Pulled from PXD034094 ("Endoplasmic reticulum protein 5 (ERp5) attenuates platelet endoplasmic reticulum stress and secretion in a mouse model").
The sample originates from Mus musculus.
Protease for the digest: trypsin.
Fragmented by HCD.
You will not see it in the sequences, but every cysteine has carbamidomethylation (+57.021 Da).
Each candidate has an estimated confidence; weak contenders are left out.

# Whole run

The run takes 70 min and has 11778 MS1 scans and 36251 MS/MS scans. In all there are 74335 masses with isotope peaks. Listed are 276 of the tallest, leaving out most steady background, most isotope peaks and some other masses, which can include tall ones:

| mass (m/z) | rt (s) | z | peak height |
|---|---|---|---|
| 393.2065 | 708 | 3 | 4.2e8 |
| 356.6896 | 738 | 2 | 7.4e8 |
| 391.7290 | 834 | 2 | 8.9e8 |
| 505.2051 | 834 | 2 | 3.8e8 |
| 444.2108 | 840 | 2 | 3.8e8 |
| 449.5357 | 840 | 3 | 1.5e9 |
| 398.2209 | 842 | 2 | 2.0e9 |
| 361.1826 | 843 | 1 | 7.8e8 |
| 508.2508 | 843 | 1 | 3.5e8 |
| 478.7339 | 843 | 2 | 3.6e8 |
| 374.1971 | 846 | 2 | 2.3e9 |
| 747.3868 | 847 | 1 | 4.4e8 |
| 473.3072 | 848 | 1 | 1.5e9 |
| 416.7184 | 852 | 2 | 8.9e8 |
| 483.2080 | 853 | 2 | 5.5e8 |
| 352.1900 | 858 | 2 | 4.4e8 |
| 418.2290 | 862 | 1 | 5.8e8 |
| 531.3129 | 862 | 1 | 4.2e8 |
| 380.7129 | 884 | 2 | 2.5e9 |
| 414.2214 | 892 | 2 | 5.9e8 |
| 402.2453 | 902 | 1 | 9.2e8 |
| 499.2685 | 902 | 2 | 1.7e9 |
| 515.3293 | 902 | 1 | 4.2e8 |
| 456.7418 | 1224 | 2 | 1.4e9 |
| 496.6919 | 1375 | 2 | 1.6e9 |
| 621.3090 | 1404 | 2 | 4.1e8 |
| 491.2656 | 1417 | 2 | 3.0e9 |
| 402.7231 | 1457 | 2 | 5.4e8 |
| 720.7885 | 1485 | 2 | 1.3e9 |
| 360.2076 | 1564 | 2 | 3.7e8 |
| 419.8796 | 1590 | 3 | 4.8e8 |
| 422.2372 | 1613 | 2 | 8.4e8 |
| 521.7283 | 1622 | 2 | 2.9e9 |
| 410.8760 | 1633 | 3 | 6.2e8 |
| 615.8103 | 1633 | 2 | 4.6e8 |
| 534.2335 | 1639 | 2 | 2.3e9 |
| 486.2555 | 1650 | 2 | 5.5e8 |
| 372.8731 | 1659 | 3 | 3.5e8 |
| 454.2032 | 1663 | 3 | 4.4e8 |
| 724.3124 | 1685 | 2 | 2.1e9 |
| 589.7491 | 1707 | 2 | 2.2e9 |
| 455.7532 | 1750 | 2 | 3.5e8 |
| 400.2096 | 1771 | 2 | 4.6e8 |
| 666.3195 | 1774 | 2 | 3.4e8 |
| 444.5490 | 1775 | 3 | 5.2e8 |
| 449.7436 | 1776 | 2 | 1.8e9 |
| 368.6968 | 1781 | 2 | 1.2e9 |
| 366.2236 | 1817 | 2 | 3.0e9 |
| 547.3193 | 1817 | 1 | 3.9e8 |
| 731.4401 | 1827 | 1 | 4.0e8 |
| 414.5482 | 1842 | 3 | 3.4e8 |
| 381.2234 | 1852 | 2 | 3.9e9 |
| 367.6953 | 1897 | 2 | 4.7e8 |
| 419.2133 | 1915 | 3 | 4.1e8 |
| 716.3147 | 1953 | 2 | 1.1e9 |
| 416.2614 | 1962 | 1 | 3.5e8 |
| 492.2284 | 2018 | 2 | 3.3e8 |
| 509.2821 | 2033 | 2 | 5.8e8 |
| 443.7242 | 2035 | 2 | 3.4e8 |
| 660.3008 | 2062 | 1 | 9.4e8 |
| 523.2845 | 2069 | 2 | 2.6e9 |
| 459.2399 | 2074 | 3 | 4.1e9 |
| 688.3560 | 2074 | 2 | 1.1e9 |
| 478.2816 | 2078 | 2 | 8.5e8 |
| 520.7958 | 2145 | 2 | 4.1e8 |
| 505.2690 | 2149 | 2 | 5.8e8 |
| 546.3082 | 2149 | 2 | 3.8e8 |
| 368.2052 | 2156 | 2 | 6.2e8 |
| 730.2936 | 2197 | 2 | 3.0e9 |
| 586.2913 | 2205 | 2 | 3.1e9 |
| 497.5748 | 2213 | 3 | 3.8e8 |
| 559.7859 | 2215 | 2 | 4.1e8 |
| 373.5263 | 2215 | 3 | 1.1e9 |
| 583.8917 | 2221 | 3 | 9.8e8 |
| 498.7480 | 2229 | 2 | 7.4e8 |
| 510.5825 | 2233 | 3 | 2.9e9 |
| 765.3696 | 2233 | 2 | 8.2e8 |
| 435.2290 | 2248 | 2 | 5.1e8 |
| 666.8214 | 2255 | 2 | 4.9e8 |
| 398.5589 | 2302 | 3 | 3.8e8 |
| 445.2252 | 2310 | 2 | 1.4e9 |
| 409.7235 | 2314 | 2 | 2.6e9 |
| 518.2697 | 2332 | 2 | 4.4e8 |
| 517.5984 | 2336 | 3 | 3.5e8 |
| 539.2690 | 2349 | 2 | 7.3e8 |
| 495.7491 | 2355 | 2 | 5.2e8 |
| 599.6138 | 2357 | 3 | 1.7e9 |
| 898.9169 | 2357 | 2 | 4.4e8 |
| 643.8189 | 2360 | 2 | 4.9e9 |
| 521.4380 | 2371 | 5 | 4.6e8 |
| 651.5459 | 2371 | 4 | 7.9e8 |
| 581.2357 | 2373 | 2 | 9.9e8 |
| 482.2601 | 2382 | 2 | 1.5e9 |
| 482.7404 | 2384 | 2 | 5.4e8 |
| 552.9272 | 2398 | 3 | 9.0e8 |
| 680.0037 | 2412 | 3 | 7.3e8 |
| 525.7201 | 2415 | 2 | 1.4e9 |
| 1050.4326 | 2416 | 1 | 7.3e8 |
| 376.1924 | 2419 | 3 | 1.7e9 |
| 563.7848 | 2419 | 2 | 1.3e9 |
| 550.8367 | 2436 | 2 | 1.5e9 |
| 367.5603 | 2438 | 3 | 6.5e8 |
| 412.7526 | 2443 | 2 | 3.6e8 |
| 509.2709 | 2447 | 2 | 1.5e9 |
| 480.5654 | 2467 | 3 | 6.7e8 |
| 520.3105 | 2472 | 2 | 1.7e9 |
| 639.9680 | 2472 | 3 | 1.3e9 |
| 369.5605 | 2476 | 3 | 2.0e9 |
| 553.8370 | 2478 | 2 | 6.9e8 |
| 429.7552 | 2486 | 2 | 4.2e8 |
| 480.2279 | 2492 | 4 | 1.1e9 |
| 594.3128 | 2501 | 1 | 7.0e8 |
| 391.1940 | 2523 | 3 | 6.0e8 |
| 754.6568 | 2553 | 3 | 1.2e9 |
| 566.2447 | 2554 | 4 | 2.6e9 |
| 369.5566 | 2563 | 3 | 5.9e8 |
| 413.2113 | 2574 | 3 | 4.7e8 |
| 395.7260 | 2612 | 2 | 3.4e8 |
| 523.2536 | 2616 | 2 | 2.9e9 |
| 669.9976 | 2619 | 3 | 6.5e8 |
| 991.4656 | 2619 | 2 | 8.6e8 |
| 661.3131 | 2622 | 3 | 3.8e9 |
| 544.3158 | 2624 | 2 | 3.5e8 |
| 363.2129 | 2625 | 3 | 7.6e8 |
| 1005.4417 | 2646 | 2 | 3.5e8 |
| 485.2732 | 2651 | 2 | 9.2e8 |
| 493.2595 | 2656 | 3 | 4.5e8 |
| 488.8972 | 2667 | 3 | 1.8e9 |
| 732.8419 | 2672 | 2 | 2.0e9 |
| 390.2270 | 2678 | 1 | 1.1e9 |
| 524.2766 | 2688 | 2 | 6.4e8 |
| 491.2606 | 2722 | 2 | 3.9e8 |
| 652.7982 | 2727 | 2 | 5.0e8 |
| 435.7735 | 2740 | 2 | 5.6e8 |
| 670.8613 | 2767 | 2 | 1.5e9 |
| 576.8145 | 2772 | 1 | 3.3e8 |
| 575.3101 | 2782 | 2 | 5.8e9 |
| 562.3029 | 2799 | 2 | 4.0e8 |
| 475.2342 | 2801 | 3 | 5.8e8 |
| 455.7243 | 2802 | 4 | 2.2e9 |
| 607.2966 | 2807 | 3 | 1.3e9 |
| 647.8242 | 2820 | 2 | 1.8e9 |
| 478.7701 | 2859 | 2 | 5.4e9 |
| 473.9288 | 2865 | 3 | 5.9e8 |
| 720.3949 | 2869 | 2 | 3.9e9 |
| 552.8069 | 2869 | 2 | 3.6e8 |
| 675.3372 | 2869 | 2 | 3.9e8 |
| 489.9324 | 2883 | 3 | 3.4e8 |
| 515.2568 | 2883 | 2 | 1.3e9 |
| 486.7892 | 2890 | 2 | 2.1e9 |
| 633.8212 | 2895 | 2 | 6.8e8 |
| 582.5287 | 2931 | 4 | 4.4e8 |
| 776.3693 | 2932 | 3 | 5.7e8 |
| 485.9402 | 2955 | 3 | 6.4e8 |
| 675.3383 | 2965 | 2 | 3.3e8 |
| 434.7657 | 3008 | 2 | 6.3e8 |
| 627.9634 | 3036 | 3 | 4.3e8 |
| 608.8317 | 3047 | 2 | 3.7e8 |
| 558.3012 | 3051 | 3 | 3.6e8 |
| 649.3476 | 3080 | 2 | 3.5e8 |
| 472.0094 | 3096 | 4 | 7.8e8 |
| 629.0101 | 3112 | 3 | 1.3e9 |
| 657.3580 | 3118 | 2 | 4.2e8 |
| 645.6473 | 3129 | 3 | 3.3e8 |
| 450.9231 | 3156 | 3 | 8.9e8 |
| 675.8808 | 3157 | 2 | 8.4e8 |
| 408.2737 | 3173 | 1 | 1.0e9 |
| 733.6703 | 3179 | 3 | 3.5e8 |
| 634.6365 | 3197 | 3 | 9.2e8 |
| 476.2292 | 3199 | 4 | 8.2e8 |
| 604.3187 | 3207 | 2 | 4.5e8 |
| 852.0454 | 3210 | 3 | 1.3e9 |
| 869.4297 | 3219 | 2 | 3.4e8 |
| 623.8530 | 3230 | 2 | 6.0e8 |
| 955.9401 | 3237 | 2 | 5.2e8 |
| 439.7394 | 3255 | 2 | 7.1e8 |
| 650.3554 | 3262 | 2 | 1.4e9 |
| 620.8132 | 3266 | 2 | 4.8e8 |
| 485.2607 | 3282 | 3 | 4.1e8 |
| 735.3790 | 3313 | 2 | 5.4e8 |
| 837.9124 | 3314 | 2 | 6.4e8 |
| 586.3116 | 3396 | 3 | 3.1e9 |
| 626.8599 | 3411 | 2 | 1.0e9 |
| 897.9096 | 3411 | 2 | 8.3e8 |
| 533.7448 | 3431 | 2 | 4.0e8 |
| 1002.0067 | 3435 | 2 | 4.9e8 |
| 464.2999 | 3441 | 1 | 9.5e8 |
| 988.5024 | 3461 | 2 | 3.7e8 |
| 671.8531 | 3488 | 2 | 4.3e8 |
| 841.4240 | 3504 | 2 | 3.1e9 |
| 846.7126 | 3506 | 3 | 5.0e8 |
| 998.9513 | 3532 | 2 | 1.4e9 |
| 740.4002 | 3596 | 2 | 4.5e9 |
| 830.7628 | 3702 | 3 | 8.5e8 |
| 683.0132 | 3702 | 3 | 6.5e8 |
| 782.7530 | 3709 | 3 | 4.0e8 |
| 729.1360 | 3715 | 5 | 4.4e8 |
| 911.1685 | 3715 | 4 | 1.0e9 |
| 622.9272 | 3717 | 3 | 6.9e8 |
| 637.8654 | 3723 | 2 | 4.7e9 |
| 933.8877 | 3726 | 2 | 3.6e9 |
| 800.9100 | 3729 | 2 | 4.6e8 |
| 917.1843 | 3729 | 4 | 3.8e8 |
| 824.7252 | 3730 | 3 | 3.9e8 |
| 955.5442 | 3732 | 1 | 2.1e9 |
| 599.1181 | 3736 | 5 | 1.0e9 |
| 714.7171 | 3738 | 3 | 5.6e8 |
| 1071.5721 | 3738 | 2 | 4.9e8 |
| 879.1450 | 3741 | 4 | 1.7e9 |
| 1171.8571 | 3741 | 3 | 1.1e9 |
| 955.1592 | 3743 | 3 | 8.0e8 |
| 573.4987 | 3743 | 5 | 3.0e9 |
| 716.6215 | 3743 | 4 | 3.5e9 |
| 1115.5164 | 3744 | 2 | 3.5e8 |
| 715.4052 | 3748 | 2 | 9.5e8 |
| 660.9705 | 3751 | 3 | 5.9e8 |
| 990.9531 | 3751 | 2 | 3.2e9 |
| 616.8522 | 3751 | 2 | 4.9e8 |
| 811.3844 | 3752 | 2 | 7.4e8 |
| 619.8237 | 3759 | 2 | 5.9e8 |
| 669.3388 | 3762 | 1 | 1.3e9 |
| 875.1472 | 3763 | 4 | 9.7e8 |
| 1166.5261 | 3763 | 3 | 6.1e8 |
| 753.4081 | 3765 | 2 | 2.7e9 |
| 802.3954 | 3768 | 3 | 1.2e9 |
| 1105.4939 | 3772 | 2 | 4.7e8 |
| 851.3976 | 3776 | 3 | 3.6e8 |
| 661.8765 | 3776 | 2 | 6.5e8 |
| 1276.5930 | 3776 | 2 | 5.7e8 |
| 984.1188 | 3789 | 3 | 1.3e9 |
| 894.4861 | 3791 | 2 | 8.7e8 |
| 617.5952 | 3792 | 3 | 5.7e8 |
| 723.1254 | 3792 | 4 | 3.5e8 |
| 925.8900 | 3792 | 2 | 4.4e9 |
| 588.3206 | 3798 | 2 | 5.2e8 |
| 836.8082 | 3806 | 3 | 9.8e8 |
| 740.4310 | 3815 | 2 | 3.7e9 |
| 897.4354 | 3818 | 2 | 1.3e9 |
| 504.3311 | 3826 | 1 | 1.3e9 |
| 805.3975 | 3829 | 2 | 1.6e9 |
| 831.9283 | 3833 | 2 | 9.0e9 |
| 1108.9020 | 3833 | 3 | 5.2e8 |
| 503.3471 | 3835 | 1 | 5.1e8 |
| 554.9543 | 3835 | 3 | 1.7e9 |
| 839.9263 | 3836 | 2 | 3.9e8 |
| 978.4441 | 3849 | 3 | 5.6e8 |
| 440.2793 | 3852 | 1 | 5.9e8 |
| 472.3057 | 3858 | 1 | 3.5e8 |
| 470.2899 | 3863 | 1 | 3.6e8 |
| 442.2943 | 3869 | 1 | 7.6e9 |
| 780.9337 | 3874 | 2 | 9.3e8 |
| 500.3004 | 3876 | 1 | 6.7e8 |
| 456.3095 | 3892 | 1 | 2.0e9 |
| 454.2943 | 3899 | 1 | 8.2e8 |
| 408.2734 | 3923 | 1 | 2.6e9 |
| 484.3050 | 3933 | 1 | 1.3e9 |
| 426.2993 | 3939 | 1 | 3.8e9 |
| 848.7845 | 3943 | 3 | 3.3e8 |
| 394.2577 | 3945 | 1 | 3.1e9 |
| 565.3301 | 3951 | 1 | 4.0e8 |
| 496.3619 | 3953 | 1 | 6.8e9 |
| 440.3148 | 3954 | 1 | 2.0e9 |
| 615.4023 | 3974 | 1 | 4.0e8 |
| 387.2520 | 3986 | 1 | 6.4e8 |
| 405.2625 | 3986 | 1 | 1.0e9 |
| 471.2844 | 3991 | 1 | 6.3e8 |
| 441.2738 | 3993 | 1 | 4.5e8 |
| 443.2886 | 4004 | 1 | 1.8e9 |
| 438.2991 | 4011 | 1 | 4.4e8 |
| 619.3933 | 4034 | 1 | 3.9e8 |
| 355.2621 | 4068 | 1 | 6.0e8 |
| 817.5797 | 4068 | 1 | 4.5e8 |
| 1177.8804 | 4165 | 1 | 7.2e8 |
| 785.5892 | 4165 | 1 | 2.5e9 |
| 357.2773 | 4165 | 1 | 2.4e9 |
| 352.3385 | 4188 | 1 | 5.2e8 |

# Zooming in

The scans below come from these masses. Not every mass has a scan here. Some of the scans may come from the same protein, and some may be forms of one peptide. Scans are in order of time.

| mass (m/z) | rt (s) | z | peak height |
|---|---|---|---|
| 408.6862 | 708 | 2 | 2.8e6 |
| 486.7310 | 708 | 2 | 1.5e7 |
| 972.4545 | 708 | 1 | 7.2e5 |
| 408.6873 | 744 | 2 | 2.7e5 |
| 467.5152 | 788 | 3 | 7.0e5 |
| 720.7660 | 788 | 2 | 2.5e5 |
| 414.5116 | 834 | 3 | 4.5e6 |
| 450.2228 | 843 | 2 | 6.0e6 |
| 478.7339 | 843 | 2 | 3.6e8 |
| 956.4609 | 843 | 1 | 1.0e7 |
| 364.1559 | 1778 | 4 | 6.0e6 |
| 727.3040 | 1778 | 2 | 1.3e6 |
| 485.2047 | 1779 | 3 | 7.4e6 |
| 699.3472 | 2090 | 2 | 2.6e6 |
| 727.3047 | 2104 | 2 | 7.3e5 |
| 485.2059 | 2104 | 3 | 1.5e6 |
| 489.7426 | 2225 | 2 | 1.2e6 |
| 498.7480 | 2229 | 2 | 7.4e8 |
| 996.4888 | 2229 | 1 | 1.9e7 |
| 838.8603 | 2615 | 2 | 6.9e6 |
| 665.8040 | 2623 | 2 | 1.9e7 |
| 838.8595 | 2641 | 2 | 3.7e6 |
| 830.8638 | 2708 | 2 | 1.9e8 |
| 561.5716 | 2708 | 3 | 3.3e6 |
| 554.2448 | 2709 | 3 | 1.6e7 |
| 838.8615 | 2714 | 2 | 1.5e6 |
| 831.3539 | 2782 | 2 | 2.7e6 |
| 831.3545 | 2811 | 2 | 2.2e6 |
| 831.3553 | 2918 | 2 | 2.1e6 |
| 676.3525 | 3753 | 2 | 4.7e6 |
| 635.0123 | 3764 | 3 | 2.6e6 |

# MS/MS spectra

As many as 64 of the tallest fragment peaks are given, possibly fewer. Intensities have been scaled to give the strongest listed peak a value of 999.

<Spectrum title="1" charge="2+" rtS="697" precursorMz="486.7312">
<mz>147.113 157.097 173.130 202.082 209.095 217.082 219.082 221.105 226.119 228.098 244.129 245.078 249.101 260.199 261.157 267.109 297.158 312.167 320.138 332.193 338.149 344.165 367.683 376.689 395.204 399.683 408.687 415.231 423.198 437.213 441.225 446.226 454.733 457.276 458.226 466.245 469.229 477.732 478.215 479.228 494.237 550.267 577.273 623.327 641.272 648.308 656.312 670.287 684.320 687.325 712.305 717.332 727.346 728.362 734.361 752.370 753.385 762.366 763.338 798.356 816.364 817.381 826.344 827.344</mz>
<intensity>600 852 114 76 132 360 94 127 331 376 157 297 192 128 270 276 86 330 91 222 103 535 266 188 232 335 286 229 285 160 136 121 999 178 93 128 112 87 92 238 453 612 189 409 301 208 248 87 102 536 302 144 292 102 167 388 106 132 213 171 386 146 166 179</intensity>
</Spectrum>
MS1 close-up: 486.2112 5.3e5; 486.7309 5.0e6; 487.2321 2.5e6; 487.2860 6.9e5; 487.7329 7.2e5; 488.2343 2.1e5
Candidate: GVEHAM(ox)ANK [0.99]
Source protein: Thrombospondin-1 (Thbs1, P35441)
Fragment assignments: y_1+ 147.11; b_2+ 157.10; int(AM(ox)) 219.08; y_2-NH3+ 244.13; y_2+ 261.16; int(EH) 267.11; y_6-CH4SO++ 312.17; y_3+ 332.19; y_6++ 344.17; y_7-CH4SO++ 376.69; a_4+ 395.20; y_7-H2O++ 399.68; y_7++ 408.69; y_4-CH4SO+ 415.23; b_4+ 423.20; int(VEHA) 437.21; prec-CH4SO++ 454.73; y_8++ 458.23; a_5+ 466.25; prec-H2O++ 477.73; prec-NH3++ 478.22; y_4+ 479.23; b_5+ 494.24; y_5+ 550.27; b_6-CH4SO+ 577.27; y_6-CH4SO+ 623.33; b_6+ 641.27; b_7-CH4SO+ 648.31; y_6+ 687.33; b_7+ 712.31; y_7-CH4SO+ 752.37; y_7-H2O+ 798.36; y_7+ 816.36; b_8+ 826.34

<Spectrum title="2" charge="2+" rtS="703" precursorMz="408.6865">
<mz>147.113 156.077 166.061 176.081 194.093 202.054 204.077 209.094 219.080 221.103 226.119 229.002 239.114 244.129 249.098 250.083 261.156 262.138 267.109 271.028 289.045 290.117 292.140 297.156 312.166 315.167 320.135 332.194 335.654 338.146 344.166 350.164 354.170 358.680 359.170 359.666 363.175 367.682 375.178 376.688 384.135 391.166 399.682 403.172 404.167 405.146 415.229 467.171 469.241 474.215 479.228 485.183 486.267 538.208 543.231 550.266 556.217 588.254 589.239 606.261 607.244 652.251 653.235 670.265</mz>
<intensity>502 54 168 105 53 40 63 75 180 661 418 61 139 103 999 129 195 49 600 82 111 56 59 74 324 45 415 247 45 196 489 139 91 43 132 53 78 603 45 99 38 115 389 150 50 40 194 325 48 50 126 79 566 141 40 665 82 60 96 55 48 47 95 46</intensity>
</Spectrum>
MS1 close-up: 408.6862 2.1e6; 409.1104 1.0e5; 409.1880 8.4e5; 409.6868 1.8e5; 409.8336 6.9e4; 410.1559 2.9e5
Against scan 1, the neutral mass is about 156.09 Da lighter. The two peak together, so the shorter may have broken off the longer in the ion source. Recurring here: that scan's y_1+, y_2+, y_3+, y_4+, y_5+ and y_6++. Shifted by that mass: that scan's b_4+ to 267.11 (b_2+ here), b_5+ to 338.15 (b_3+ here), b_6+ to 485.18 (b_4+ here), b_7+ to 556.22 (b_5+ here), b_8+ to 670.27 (b_6+ here).
Candidate: EHAM(ox)ANK [0.99]
Source protein: Thrombospondin-1 (Thbs1, P35441)
Fragment assignments: y_1+ 147.11; int(AM(ox)) 219.08; a_2+ 239.11; y_2-NH3+ 244.13; b_2-H2O+ 249.10; y_2+ 261.16; b_2+ 267.11; int(AM(ox)A) 290.12; y_6-CH4SO++ 312.17; y_3-NH3+ 315.17; b_3-H2O+ 320.14; y_3+ 332.19; y_6-NH3++ 335.65; b_3+ 338.15; y_6++ 344.17; prec-CH4SO++ 376.69; prec-H2O++ 399.68; y_4-CH4SO+ 415.23; b_4-H2O+ 467.17; y_4+ 479.23; b_4+ 485.18; y_5-CH4SO+ 486.27; b_5-H2O+ 538.21; y_5+ 550.27; b_5+ 556.22; b_6-CH4SO+ 606.26; b_6-H2O+ 652.25; b_6-NH3+ 653.24; b_6+ 670.27

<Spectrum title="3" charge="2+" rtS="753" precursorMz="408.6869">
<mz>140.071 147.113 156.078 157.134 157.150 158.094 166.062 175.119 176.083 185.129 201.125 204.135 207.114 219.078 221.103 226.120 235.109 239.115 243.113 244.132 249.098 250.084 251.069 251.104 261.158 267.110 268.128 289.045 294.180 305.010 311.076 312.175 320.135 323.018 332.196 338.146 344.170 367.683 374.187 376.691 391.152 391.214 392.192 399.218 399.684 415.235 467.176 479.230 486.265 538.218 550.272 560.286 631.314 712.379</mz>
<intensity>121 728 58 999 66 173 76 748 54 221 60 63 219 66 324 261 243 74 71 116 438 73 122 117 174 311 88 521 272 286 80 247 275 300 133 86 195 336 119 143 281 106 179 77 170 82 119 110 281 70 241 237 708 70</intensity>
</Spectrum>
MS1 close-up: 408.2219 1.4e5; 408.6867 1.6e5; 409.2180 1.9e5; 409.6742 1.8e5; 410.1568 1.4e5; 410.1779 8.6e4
Same precursor as scan 2. The peaks in common include that scan's b_2+, b_3+, y_1+, y_2+, y_3+, y_4+, y_5+ and y_6++.
Candidate: EHAM(ox)ANK [0.99]
Source protein: Thrombospondin-1 (Thbs1, P35441)
Fragment assignments: y_1+ 147.11; a_2+ 239.12; y_2-NH3+ 244.13; b_2-H2O+ 249.10; y_2+ 261.16; b_2+ 267.11; b_3-H2O+ 320.14; y_3+ 332.20; b_3+ 338.15; y_6++ 344.17; prec-CH4SO++ 376.69; prec-H2O++ 399.68; y_4-CH4SO+ 415.24; b_4-H2O+ 467.18; y_4+ 479.23; b_5-H2O+ 538.22; y_5+ 550.27

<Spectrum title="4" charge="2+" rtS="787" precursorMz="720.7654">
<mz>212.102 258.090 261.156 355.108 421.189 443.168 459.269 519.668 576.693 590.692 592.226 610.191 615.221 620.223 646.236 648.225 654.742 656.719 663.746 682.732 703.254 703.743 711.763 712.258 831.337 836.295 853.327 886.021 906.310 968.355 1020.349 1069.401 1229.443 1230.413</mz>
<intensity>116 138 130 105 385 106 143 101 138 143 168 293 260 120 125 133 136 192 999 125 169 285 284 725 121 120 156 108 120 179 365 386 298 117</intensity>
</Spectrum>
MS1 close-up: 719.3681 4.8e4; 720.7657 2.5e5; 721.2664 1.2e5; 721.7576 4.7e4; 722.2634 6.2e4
Candidate: NPCTDGTHDCNK plus a sodium ion in place of a proton (+21.982 Da), site not determined [0.90]
Source protein: Thrombospondin-1 (Thbs1, P35441)
Fragment assignments: b_2+ 212.10; int(PC) 258.09; y_2+ 261.16; b_3-NH3+ 355.11; y_3+ 421.19; b_10++ 590.69; b_5+ 610.19; y_10++ 615.22; y_11-H2O++ 654.74; y_11++ 663.75; prec-H2O++ 711.76; prec-NH3++ 712.26; y_7+ 831.34; y_8+ 968.36; b_9+ 1020.35; y_9+ 1069.40; y_10+ 1229.44

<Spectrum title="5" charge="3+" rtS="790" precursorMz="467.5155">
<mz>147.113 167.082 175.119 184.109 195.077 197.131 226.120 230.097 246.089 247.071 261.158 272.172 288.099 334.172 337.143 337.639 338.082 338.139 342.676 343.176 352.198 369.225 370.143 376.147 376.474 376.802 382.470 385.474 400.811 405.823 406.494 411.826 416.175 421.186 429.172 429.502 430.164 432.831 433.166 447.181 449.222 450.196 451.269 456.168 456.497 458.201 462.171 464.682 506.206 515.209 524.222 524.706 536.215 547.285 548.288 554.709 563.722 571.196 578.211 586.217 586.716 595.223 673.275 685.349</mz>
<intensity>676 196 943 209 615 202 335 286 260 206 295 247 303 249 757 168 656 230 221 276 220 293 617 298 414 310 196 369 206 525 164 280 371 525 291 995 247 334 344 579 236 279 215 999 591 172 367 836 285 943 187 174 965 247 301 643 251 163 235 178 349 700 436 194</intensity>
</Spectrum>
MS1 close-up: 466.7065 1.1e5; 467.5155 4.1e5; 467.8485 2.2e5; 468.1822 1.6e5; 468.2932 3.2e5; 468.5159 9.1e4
Relative to scan 4, the neutral mass is about 39.99 Da lighter. Recurring here: that scan's y_2+ and y_3+. Shifted by that mass, divided by the ion's charge: that scan's y_10++ to 595.22.
Candidate: NPCTD(-h2o)GTHDCNK [0.75]; else NPCT(-h2o)DGTHDCNK [0.10]
The peaks do not settle the modification site.
Source protein: Thrombospondin-1 (Thbs1, P35441)
Fragment assignments (top candidate): y_1+ 147.11; a_2+ 184.11; b_2-NH3+ 195.08; y_2+ 261.16; y_5++ 337.14; y_7++ 416.18; y_3+ 421.19; y_11+++ 429.50; b_8++ 433.17; y_8-NH3++ 456.17; y_8++ 464.68; y_9-H2O++ 506.21; y_9++ 515.21; y_4+ 536.22; y_10-H2O++ 586.22; y_10-NH3++ 586.72; y_10++ 595.22; y_5+ 673.28

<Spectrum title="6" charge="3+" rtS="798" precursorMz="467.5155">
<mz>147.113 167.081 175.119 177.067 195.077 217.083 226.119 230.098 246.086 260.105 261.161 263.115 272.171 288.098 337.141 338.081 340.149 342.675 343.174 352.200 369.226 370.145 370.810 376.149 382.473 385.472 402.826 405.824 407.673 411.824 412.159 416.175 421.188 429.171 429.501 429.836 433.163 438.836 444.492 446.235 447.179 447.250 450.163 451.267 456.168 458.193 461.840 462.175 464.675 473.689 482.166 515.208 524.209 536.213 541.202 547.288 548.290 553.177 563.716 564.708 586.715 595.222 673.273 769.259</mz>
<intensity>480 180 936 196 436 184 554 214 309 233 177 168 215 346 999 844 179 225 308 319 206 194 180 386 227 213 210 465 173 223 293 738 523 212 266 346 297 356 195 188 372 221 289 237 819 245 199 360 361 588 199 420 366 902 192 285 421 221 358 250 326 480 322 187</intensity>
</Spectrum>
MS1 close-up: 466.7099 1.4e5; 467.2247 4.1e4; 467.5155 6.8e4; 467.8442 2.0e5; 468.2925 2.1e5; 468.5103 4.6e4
Candidate: NPCT(-h2o)DGTHDCNK [0.70]; else NPCTD(-h2o)GTHDCNK [0.15]
The peaks do not settle the modification site.
Source protein: Thrombospondin-1 (Thbs1, P35441)
Fragment assignments (top candidate): y_1+ 147.11; b_2-NH3+ 195.08; y_5++ 337.14; y_7++ 416.18; y_3+ 421.19; y_11+++ 429.50; y_11+++ M+1 429.84; b_8++ 433.16; prec-NH3+++ 461.84; y_8++ 473.69; b_9-NH3++ 482.17; y_9++ 515.21; y_4+ 536.21; b_5-NH3+ 553.18; y_10-NH3++ 586.72; y_10++ 595.22; y_5+ 673.27

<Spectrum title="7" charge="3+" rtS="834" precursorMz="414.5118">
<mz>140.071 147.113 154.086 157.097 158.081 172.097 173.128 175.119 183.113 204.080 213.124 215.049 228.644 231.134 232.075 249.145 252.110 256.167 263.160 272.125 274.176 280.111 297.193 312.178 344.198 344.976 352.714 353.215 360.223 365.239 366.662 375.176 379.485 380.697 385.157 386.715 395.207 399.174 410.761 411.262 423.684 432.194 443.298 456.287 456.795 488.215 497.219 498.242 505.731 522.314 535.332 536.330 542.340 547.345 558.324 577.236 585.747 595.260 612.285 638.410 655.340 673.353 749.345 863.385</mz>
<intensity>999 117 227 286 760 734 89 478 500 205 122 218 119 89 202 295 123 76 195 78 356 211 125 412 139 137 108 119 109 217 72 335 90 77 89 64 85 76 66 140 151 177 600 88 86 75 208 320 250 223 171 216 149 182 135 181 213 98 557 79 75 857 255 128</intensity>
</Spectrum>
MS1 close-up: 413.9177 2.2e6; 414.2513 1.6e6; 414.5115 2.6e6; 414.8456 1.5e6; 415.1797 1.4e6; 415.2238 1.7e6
Candidate: ACFNHNGEHR [0.99]
Source protein: Thrombospondin-1 (Thbs1, P35441)
Fragment assignments: y_1+ 175.12; a_2+ 204.08; b_2+ 232.08; y_2+ 312.18; y_6-NH3++ 366.66; y_6++ 375.18; y_7-NH3++ 423.68; y_7++ 432.19; y_8-NH3++ 497.22; y_4+ 498.24; y_8++ 505.73; y_9-NH3++ 577.24; y_9++ 585.75; y_5-NH3+ 595.26; y_5+ 612.29; y_6+ 749.35; y_7+ 863.39

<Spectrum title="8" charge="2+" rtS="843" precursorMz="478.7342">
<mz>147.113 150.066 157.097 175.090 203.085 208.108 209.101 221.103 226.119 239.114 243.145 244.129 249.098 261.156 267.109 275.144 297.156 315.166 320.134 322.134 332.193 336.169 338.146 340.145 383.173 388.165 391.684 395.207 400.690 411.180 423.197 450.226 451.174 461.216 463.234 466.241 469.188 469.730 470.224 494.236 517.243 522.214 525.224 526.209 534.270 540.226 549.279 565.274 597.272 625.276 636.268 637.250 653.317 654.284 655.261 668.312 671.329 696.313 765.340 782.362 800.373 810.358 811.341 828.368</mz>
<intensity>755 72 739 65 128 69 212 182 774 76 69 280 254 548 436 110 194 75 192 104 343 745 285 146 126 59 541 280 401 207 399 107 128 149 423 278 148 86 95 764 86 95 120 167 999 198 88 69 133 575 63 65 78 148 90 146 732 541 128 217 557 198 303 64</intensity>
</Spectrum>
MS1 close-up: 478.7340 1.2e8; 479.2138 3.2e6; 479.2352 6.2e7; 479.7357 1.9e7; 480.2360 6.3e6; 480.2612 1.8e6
Compared with scan 1, the neutral mass is about 15.99 Da lighter. Recurring here: that scan's b_2+, b_4+, b_5+, y_1+, y_2+ and y_3+. Shifted by that mass: that scan's b_6+ to 625.28, b_7+ to 696.31, b_8+ to 810.36, y_4+ to 463.23, y_5+ to 534.27.
Candidate: GVEHAMANK [0.99]
Source protein: Thrombospondin-1 (Thbs1, P35441)
Fragment assignments: y_1+ 147.11; b_2+ 157.10; int(AM-CO) 175.09; int(AM) 203.09; int(EH-CO) 239.11; y_2-H2O+ 243.15; y_2-NH3+ 244.13; int(EH-H2O) 249.10; y_2+ 261.16; int(EH) 267.11; y_3-NH3+ 315.17; int(EHA-H2O) 320.13; y_3+ 332.19; y_6++ 336.17; int(EHA) 338.15; int(HAM) 340.15; int(AMAN) 388.17; y_7-H2O++ 391.68; a_4+ 395.21; y_7++ 400.69; int(HAMA) 411.18; b_4+ 423.20; y_8++ 450.23; y_4+ 463.23; a_5+ 466.24; int(EHAM) 469.19; prec-H2O++ 469.73; prec-NH3++ 470.22; b_5+ 494.24; y_5-NH3+ 517.24; y_5+ 534.27; b_6+ 625.28; y_6+ 671.33; b_7+ 696.31; y_7-H2O+ 782.36; y_7+ 800.37; b_8+ 810.36

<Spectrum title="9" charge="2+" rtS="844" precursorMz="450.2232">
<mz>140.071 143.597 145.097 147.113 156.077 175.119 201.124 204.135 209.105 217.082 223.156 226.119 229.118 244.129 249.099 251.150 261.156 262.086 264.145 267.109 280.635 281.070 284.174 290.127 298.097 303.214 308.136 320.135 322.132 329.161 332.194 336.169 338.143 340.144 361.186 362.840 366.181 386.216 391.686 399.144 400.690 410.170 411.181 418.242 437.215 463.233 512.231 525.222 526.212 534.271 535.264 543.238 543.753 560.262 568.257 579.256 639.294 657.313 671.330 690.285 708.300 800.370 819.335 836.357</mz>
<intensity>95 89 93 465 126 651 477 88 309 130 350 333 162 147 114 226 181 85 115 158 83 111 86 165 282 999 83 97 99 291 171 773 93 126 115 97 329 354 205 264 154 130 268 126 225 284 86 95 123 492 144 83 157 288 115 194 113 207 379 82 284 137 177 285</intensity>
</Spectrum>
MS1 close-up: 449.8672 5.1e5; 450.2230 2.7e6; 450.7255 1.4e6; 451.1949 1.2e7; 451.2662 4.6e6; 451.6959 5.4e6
Relative to scan 8, the neutral mass is about 57.02 Da lighter. The two peak together, so the shorter may have broken off the longer in the ion source. Recurring here: scan 8's y_2+, y_3+, y_4+, y_5+, y_6+, y_6++, y_7+ and y_7++. Moved by the same mass: scan 8's b_4+ to 366.18 (b_3+ here), b_5+ to 437.22 (b_4+ here), b_6+ to 568.26 (b_5+ here), b_7+ to 639.29 (b_6+ here).
Candidate: VEHAMANK [0.99]
Source protein: Thrombospondin-1 (Thbs1, P35441)
Fragment assignments: y_1+ 147.11; a_2+ 201.12; b_2+ 229.12; y_2-NH3+ 244.13; y_2+ 261.16; y_3+ 332.19; y_6++ 336.17; int(HAM) 340.14; b_3+ 366.18; y_7-H2O++ 391.69; y_7++ 400.69; int(HAMA) 411.18; b_4+ 437.22; y_4+ 463.23; y_5+ 534.27; b_5+ 568.26; b_6+ 639.29; y_6+ 671.33; y_7+ 800.37

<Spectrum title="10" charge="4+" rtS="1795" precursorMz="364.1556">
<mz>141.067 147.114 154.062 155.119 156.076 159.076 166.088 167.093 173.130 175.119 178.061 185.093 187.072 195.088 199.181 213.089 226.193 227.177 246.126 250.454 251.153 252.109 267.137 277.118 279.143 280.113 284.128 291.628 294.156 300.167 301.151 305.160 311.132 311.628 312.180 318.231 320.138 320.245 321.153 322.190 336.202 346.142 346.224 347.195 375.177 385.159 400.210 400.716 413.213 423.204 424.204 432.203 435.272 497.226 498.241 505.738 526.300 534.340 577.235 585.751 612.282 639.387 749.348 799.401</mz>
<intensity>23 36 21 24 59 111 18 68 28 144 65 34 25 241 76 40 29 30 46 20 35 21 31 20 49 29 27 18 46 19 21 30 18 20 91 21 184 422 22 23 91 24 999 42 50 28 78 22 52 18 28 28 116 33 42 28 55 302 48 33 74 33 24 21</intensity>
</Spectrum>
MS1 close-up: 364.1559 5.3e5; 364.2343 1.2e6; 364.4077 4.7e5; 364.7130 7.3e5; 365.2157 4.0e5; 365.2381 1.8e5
Compared with scan 7, the neutral mass is about 212.08 Da heavier. Recurring here: that scan's y_2+, y_4+, y_5+, y_6+, y_6++, y_7++, y_8++ and y_9++.
Candidate: PDACFNHNGEHR [0.99]
Source protein: Thrombospondin-1 (Thbs1, P35441)
Fragment assignments: y_1+ 175.12; a_2+ 185.09; b_2+ 213.09; y_6+++ 250.45; b_3+ 284.13; y_2+ 312.18; y_6++ 375.18; y_3-H2O+ 423.20; y_3-NH3+ 424.20; y_7++ 432.20; y_8-NH3++ 497.23; y_4+ 498.24; y_8++ 505.74; y_9-NH3++ 577.24; y_9++ 585.75; y_5+ 612.28; y_6+ 749.35

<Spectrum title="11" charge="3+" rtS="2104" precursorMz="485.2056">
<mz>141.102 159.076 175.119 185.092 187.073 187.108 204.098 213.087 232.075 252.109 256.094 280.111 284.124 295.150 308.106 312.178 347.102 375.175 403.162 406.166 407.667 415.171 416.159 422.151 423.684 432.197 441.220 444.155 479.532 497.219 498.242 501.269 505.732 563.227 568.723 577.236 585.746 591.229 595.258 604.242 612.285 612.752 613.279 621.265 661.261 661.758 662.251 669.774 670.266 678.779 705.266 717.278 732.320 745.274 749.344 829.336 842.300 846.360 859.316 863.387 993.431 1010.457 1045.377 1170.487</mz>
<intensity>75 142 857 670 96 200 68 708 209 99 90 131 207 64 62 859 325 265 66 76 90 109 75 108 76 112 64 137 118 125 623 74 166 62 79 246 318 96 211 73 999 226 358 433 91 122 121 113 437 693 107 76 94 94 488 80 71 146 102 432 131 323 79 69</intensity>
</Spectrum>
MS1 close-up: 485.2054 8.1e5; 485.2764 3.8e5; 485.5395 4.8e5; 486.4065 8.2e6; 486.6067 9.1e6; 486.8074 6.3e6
The same neutral mass as scan 10, in a different charge state, but 5 min later. The peaks in common include that scan's y_2+, y_4+, y_5+, y_6+, y_6++, y_7++, y_8++ and y_9++.
Candidate: PDACFNHNGEHR [0.99]
Source protein: Thrombospondin-1 (Thbs1, P35441)
Fragment assignments: int(DA-CO) 159.08; y_1+ 175.12; a_2+ 185.09; int(DA) 187.07; b_2+ 213.09; int(AC) 232.08; int(NH) 252.11; int(CF-CO) 280.11; b_3+ 284.12; y_2-NH3+ 295.15; int(CF) 308.11; y_2+ 312.18; int(DAC) 347.10; y_6++ 375.18; a_4+ 416.16; int(CFN) 422.15; y_7-NH3++ 423.68; y_7++ 432.20; y_3+ 441.22; b_4+ 444.16; prec-NH3+++ 479.53; y_8-NH3++ 497.22; y_4+ 498.24; y_8++ 505.73; a_5+ 563.23; y_9-NH3++ 577.24; y_9++ 585.75; b_5+ 591.23; y_5-NH3+ 595.26; y_5+ 612.29; y_10-NH3++ 612.75; y_10++ 621.27; y_11-H2O++ 669.77; y_11-NH3++ 670.27; y_11++ 678.78; b_6+ 705.27; y_6-NH3+ 732.32; y_6+ 749.34; y_7-NH3+ 846.36; y_7+ 863.39; y_8-NH3+ 993.43; y_8+ 1010.46; y_9+ 1170.49

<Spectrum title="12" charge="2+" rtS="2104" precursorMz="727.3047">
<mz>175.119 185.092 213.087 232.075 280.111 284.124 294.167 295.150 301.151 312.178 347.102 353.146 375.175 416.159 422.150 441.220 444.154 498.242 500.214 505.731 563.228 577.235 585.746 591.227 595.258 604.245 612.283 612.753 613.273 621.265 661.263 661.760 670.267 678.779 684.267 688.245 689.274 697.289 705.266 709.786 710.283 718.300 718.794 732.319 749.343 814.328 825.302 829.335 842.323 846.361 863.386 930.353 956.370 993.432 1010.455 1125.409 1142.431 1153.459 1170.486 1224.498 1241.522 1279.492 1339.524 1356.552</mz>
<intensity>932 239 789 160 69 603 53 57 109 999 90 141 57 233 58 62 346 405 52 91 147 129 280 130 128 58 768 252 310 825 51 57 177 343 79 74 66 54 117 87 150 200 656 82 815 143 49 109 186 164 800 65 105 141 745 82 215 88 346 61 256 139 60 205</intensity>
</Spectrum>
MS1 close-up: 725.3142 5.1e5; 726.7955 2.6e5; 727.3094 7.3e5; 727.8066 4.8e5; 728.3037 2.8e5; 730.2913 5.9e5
Same neutral mass as scan 11, in a different charge state and at about the same time. Shared peaks include that scan's y_6++, y_7+, y_8+, y_8++, y_9+, y_9++, y_10++ and y_11++.
Candidate: PDACFNHNGEHR [0.99]
Source protein: Thrombospondin-1 (Thbs1, P35441)
Fragment assignments: y_1+ 175.12; a_2+ 185.09; b_2+ 213.09; int(AC) 232.08; b_3+ 284.12; y_2-H2O+ 294.17; y_2-NH3+ 295.15; y_2+ 312.18; int(DAC) 347.10; y_6++ 375.18; a_4+ 416.16; int(CFN) 422.15; y_3+ 441.22; b_4+ 444.15; y_4+ 498.24; y_8++ 505.73; a_5+ 563.23; y_9-NH3++ 577.24; y_9++ 585.75; b_5+ 591.23; y_5-NH3+ 595.26; y_5+ 612.28; y_10-NH3++ 612.75; y_10++ 621.27; y_11-NH3++ 670.27; y_11++ 678.78; b_6-NH3+ 688.25; b_6+ 705.27; prec-H2O++ 718.30; prec-NH3++ 718.79; y_6-NH3+ 732.32; y_6+ 749.34; a_7+ 814.33; b_7-NH3+ 825.30; b_7+ 842.32; y_7-NH3+ 846.36; y_7+ 863.39; b_8+ 956.37; y_8-NH3+ 993.43; y_8+ 1010.46; b_10-NH3+ 1125.41; b_10+ 1142.43; y_9-NH3+ 1153.46; y_9+ 1170.49; y_10-NH3+ 1224.50; y_10+ 1241.52; b_11+ 1279.49; y_11-NH3+ 1339.52; y_11+ 1356.55

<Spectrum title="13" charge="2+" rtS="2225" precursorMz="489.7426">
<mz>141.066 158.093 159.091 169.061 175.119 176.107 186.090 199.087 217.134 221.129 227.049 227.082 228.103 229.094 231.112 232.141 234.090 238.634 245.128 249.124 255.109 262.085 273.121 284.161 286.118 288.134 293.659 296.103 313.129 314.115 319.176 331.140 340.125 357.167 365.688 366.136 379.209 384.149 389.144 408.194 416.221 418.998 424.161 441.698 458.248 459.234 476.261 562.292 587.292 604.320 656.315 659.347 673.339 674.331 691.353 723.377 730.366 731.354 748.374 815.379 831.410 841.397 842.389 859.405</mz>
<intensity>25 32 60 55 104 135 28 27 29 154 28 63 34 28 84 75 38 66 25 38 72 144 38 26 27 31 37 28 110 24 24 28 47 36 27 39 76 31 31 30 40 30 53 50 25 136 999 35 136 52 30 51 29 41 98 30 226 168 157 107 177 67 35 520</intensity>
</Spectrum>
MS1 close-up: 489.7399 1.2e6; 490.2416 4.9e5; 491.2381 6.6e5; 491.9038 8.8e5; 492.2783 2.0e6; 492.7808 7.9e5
Candidate: FT(-h2o)GSQPFGR [0.75]; else FTGS(-h2o)QPFGR [0.10]
The peaks do not settle the modification site.
Source protein: Thrombospondin-1 (Thbs1, P35441)
Fragment assignments (top candidate): int(T(-h2o)G) 141.07; y_1-NH3+ 158.09; y_1+ 175.12; int(PF-CO) 217.13; b_2+ 231.11; y_2+ 232.14; y_4++ 238.63; int(PF) 245.13; int(GSQ-H2O) 255.11; int(GSQ) 273.12; b_3+ 288.13; y_7-H2O++ 365.69; y_3+ 379.21; y_4-H2O+ 458.25; y_4-NH3+ 459.23; y_4+ 476.26; y_5-NH3+ 587.29; y_5+ 604.32; y_6-H2O+ 673.34; y_6-NH3+ 674.33; y_6+ 691.35; y_7-H2O+ 730.37; y_7-NH3+ 731.35; y_7+ 748.37; y_8+ 831.41

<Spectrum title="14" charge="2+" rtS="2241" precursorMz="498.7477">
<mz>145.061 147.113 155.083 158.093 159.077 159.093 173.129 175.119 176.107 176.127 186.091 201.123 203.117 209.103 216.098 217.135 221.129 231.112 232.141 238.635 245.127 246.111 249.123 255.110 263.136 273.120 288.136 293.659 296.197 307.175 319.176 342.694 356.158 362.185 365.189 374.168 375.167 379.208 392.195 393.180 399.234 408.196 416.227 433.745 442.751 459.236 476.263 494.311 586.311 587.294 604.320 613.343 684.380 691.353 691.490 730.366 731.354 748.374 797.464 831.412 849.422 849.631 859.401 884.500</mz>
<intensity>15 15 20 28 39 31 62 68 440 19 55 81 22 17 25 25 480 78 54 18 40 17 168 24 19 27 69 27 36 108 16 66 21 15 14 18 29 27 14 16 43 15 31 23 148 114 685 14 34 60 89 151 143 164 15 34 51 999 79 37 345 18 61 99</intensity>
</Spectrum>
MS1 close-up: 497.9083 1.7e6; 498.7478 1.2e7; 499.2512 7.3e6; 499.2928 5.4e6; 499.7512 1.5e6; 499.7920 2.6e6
Candidate: FTGSQPFGR [0.99]
Source protein: Thrombospondin-1 (Thbs1, P35441)
Fragment assignments: int(GS) 145.06; y_1-NH3+ 158.09; int(TG) 159.08; y_1+ 175.12; int(SQ) 216.10; int(PF-CO) 217.14; a_2+ 221.13; b_2-H2O+ 231.11; y_2+ 232.14; y_4++ 238.64; int(PF) 245.13; int(TGS) 246.11; b_2+ 249.12; int(GSQ-H2O) 255.11; int(GSQ) 273.12; b_3-H2O+ 288.14; y_3-NH3+ 362.19; int(TGSQ) 374.17; b_4-H2O+ 375.17; y_3+ 379.21; b_4+ 393.18; y_4-NH3+ 459.24; y_4+ 476.26; y_5-NH3+ 587.29; y_5+ 604.32; y_6+ 691.35; y_7-H2O+ 730.37; y_7-NH3+ 731.35; y_7+ 748.37; y_8-H2O+ 831.41; y_8+ 849.42

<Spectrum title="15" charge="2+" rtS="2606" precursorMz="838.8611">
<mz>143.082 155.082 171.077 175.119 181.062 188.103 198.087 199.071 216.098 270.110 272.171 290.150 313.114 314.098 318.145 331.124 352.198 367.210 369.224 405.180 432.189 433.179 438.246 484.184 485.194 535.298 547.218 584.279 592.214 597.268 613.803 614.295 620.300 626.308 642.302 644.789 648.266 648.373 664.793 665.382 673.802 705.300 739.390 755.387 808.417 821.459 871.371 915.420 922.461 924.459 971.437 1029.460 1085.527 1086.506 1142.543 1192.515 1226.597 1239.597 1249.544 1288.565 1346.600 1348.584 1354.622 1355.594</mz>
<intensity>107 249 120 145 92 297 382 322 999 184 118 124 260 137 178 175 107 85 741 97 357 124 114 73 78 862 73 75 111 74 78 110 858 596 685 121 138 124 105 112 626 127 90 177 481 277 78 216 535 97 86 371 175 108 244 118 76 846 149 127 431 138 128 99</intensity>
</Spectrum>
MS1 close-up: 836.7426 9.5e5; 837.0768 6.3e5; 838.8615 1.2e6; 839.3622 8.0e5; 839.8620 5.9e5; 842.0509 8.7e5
Candidate: NTDPGYNCLP(ox)CPPR [0.75]
Source protein: Thrombospondin-1 (Thbs1, P35441), if the peptide is right
Fragment assignments: int(PG) 155.08; y_1+ 175.12; a_2+ 188.10; b_2-H2O+ 198.09; b_2-NH3+ 199.07; b_2+ 216.10; int(DPG) 270.11; y_2+ 272.17; b_3-H2O+ 313.11; b_3-NH3+ 314.10; int(PGY) 318.15; b_3+ 331.12; y_3-NH3+ 352.20; y_3+ 369.22; int(PGYN) 432.19; b_5+ 485.19; int(PGYNC) 592.21; y_5+ 642.30; b_6+ 648.27; y_11++ 673.80; int(PGYNCL) 705.30; y_6+ 755.39; y_7+ 915.42; y_8+ 1029.46; y_9+ 1192.52; y_10+ 1249.54; y_11+ 1346.60

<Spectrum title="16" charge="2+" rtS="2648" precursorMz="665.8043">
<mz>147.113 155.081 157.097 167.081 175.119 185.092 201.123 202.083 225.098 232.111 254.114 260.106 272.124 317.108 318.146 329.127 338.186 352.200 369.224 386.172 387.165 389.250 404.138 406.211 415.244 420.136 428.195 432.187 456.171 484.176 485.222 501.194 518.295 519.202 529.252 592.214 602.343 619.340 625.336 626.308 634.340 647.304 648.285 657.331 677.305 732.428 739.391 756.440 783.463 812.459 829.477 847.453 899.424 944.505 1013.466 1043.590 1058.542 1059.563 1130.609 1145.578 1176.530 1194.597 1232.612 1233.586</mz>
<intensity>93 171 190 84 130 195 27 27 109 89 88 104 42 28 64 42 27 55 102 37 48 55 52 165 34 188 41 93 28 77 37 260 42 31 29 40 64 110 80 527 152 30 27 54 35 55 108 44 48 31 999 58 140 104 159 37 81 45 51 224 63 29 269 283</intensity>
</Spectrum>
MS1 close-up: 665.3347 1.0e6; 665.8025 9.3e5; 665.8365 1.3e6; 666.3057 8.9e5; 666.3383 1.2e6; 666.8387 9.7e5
Candidate: PGYNCLPCPPR [0.99]
Source protein: Thrombospondin-1 (Thbs1, P35441)
Fragment assignments: b_2+ 155.08; y_1+ 175.12; b_3+ 318.15; y_3-NH3+ 352.20; y_3+ 369.22; b_4+ 432.19; y_4+ 529.25; b_5+ 592.21; y_5+ 626.31; y_6+ 739.39; y_7+ 899.42; y_8+ 1013.47; y_9+ 1176.53

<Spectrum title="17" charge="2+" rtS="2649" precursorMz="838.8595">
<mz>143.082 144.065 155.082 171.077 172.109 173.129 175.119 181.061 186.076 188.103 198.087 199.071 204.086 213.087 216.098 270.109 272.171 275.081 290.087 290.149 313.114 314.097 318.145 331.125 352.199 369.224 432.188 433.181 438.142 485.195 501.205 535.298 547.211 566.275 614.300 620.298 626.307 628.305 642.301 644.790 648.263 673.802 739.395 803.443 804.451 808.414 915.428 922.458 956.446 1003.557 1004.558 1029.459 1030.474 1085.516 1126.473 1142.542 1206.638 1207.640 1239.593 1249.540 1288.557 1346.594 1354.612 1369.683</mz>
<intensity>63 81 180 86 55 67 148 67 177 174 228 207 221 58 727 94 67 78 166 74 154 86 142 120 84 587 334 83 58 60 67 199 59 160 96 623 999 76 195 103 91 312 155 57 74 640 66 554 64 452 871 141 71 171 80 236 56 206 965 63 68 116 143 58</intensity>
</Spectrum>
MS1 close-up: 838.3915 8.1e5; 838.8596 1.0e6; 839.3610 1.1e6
Candidate: NTDPGYNCLP(ox)CPPR [0.40]
Source protein: Thrombospondin-1 (Thbs1, P35441), if the peptide is right
Fragment assignments: y_1+ 175.12; a_2+ 188.10; b_2-H2O+ 198.09; b_2-NH3+ 199.07; b_2+ 216.10; int(DPG) 270.11; y_2+ 272.17; b_3-H2O+ 313.11; b_3-NH3+ 314.10; int(PGY) 318.15; b_3+ 331.13; y_3-NH3+ 352.20; y_3+ 369.22; int(PGYN) 432.19; int(YNC) 438.14; b_5+ 485.20; y_5+ 642.30; b_6+ 648.26; y_11++ 673.80; y_8+ 1029.46; y_10+ 1249.54; y_11+ 1346.59

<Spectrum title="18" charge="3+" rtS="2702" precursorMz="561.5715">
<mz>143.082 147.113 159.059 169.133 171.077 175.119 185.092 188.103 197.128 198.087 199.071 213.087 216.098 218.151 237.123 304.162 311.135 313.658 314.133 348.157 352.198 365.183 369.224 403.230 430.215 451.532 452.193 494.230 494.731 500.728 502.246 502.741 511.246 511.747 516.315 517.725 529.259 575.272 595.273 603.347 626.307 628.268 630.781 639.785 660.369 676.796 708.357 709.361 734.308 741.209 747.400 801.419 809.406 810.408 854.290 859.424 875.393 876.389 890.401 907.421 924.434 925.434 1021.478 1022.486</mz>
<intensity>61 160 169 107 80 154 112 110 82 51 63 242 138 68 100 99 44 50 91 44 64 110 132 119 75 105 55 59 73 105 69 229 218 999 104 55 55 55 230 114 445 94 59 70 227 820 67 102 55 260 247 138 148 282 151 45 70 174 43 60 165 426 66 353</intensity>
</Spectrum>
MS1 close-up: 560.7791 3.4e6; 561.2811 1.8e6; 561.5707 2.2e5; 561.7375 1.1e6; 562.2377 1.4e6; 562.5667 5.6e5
Candidate: no confident match

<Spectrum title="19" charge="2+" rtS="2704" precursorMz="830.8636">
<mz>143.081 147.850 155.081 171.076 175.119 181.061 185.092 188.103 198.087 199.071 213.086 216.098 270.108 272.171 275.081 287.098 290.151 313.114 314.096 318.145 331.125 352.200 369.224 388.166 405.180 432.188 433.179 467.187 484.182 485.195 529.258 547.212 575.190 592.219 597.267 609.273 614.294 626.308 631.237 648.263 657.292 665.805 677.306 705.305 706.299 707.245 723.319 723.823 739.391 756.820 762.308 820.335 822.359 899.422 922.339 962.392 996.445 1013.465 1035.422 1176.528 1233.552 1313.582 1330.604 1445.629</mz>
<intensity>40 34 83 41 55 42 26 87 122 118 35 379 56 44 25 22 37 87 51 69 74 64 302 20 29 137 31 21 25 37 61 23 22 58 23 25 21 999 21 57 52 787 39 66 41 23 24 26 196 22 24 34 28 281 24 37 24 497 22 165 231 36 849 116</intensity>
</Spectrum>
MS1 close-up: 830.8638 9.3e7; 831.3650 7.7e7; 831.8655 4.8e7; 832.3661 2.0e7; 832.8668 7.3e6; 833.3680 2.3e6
Against scan 16, the neutral mass is about 330.12 Da heavier. Recurring here: scan 16's y_1+, y_3+, y_4+, y_5+, y_6+, y_7+, y_8+ and y_9+. Moved by the same mass: that scan's b_2+ to 485.20 (b_5+ here), b_3+ to 648.26 (b_6+ here), b_4+ to 762.31 (b_7+ here), b_5+ to 922.34 (b_8+ here).
Candidate: NTDPGYNCLPCPPR [0.99]
Source protein: Thrombospondin-1 (Thbs1, P35441)
Fragment assignments: int(PG) 155.08; y_1+ 175.12; int(DP-CO) 185.09; a_2+ 188.10; b_2-H2O+ 198.09; b_2-NH3+ 199.07; int(DP) 213.09; b_2+ 216.10; int(DPG) 270.11; y_2+ 272.17; int(NC) 275.08; b_3-H2O+ 313.11; b_3-NH3+ 314.10; int(PGY) 318.15; b_3+ 331.13; y_3-NH3+ 352.20; y_3+ 369.22; int(NCL) 388.17; int(PGYN) 432.19; b_5-H2O+ 467.19; b_5+ 485.20; y_4+ 529.26; int(PGYNC) 592.22; y_5+ 626.31; b_6-NH3+ 631.24; b_6+ 648.26; y_11-NH3++ 657.29; y_11++ 665.81; int(PGYNCL) 705.31; y_12++ 723.32; y_12++ M+1 723.82; y_6+ 739.39; b_7+ 762.31; y_7+ 899.42; b_8+ 922.34; y_8-NH3+ 996.45; y_8+ 1013.47; b_9+ 1035.42; y_9+ 1176.53; y_10+ 1233.55; y_11-NH3+ 1313.58; y_11+ 1330.60; y_12+ 1445.63

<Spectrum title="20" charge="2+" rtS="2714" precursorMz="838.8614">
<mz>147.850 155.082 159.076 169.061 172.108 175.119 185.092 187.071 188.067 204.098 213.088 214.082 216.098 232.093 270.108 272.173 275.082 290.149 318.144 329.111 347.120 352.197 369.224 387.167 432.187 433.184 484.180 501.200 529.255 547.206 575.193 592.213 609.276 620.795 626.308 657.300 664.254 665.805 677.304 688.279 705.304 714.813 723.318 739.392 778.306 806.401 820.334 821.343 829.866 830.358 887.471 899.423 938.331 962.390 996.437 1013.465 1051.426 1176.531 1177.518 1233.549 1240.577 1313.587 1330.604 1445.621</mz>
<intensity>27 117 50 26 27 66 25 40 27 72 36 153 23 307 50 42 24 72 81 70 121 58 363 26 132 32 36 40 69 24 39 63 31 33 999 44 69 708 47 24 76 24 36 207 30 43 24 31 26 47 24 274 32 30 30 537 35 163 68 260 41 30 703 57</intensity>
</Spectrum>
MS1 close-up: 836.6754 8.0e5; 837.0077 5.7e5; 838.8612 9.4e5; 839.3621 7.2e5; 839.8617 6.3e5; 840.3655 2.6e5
Candidate: unidentified

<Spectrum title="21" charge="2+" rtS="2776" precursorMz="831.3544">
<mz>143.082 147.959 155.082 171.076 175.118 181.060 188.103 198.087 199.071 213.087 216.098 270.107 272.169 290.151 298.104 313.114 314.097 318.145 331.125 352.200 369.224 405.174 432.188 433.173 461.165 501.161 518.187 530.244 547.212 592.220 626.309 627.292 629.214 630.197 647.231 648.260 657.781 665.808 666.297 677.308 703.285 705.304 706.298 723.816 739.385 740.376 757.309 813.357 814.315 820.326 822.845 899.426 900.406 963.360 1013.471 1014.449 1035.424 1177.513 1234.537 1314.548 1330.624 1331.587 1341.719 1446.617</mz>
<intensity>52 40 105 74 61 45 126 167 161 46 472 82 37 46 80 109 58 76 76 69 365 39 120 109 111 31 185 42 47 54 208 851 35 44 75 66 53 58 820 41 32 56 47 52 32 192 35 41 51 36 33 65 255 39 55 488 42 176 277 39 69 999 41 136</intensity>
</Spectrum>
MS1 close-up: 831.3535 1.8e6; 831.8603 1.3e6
Candidate: no reliable match

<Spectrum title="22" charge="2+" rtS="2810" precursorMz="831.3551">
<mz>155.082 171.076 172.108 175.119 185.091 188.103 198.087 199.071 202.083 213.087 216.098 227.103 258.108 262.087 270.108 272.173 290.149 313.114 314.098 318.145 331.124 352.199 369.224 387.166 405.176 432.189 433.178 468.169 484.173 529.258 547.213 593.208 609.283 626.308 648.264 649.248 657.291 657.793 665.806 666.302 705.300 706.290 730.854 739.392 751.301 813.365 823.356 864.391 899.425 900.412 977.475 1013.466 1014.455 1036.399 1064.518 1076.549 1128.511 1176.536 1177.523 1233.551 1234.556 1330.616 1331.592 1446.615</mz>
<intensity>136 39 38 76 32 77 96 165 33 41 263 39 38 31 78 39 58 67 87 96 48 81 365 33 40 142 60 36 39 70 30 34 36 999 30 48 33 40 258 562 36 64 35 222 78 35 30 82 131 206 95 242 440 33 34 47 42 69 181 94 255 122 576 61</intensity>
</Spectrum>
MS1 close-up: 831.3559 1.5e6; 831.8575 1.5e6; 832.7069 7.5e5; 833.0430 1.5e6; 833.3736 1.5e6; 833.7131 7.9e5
Against scan 19, this peptide measures about 0.98 Da heavier. Shared peaks include scan 19's b_6+, y_1+, y_2+, y_3+, y_4+, y_5+, y_6+ and y_7+. Shifted by that mass, divided by the ion's charge: that scan's b_9+ to 1036.40, y_8+ to 1014.46, y_9+ to 1177.52, y_11+ to 1331.59, y_11++ to 666.30.
Candidate: NTDPGYN(deam)CLPCPPR [0.95]
Source protein: Thrombospondin-1 (Thbs1, P35441)
Fragment assignments: int(PG) 155.08; y_1+ 175.12; int(DP-CO) 185.09; a_2+ 188.10; b_2-H2O+ 198.09; b_2-NH3+ 199.07; int(DP) 213.09; b_2+ 216.10; int(DPG) 270.11; y_2+ 272.17; b_3-H2O+ 313.11; b_3-NH3+ 314.10; int(PGY) 318.15; b_3+ 331.12; y_3-NH3+ 352.20; y_3+ 369.22; b_5-NH3+ 468.17; y_4+ 529.26; int(PGYN(deam)C) 593.21; y_5-NH3+ 609.28; y_5+ 626.31; b_6+ 648.26; y_11-NH3++ 657.79; y_11++ 666.30; int(PGYN(deam)CL) 706.29; y_6+ 739.39; y_7+ 899.43; y_8+ 1014.46; b_9+ 1036.40; y_9+ 1177.52; y_11+ 1331.59; y_12+ 1446.62

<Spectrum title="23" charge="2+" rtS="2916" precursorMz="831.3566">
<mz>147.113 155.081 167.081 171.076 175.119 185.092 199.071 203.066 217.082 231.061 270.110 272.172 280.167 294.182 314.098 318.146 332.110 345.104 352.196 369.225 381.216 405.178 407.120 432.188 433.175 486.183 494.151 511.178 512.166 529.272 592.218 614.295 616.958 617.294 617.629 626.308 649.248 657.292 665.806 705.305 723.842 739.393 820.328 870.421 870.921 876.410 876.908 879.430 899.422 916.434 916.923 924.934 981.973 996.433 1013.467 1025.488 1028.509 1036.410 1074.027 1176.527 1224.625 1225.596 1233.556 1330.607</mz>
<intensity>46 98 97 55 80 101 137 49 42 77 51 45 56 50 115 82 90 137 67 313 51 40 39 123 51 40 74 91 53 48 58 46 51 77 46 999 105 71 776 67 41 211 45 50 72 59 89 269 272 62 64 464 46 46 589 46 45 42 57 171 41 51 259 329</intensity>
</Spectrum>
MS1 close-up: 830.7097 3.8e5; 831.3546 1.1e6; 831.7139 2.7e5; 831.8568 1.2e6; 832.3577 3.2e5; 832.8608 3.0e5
The same precursor as scan 22, but 2 min later. A modification may sit on another residue here, which would move the fragments between the two sites. Shared peaks include scan 22's b_9+, y_1+, y_2+, y_3+, y_5+, y_6+ and y_7+.
Candidate: N(deam)TDPGYNCLPCPPR [0.98]
Source protein: Thrombospondin-1 (Thbs1, P35441)
Fragment assignments: int(PG) 155.08; y_1+ 175.12; b_2-H2O+ 199.07; b_2+ 217.08; int(DPG) 270.11; y_2+ 272.17; b_3-H2O+ 314.10; int(PGY) 318.15; b_3+ 332.11; y_3-NH3+ 352.20; y_3+ 369.23; int(PGYN) 432.19; int(DPGY) 433.18; b_5+ 486.18; int(PGYNC) 592.22; y_5+ 626.31; b_6+ 649.25; y_11-NH3++ 657.29; y_11++ 665.81; int(PGYNCL) 705.31; y_6+ 739.39; y_7+ 899.42; y_8-NH3+ 996.43; y_8+ 1013.47; b_9+ 1036.41; y_9+ 1176.53; y_10+ 1233.56; y_11+ 1330.61

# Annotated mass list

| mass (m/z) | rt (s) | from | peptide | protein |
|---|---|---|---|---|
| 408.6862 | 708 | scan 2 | EHAM(ox)ANK | Thbs1 |
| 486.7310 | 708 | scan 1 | GVEHAM(ox)ANK | Thbs1 |
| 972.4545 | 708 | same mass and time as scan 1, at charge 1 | GVEHAM(ox)ANK | Thbs1 |
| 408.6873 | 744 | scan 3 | EHAM(ox)ANK | Thbs1 |
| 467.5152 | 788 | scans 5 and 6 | NPCTD(-h2o)GTHDCNK (site uncertain) | Thbs1 |
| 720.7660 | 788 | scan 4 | NPCTDGTHDCNK with a sodium ion in place of a proton (+21.982 Da) (unlocalised) | Thbs1 |
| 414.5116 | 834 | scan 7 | ACFNHNGEHR | Thbs1 |
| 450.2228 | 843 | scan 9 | VEHAMANK | Thbs1 |
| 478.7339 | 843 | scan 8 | GVEHAMANK | Thbs1 |
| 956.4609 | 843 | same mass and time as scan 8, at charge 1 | GVEHAMANK | Thbs1 |
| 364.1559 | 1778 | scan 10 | PDACFNHNGEHR | Thbs1 |
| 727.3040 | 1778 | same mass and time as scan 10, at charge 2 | PDACFNHNGEHR | Thbs1 |
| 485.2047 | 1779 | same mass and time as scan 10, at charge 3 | PDACFNHNGEHR | Thbs1 |
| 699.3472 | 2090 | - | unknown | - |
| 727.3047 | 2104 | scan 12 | PDACFNHNGEHR | Thbs1 |
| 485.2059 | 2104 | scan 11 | PDACFNHNGEHR | Thbs1 |
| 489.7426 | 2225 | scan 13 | FT(-h2o)GSQPFGR (site uncertain) | Thbs1 |
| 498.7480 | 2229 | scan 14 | FTGSQPFGR | Thbs1 |
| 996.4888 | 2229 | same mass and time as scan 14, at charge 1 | FTGSQPFGR | Thbs1 |
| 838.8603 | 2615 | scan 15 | NTDPGYNCLP(ox)CPPR (uncertain) | Thbs1, if the peptide is right |
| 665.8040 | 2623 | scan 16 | PGYNCLPCPPR | Thbs1 |
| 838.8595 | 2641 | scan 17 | NTDPGYNCLP(ox)CPPR (only a guess) | Thbs1, if the peptide is right |
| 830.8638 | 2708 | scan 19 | NTDPGYNCLPCPPR | Thbs1 |
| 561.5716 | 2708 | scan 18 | unknown | - |
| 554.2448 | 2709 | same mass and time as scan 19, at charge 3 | NTDPGYNCLPCPPR | Thbs1 |
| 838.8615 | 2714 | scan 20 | unknown | - |
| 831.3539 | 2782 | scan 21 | unknown | - |
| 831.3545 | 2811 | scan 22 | NTDPGYN(deam)CLPCPPR | Thbs1 |
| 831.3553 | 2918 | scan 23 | N(deam)TDPGYNCLPCPPR | Thbs1 |
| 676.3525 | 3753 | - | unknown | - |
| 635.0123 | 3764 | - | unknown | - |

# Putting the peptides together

- Scans 1, 2, 3, 4, 5, 6, 7, 8, 9, 10, 11, 12, 13, 14, 16, 19, 22 and 23: 9 peptides of Thrombospondin-1 (Thbs1, P35441). These scans cover residues 596-607, 610-641 and 648-659 of its 1170 residues. Scans 15 and 17 may belong here too.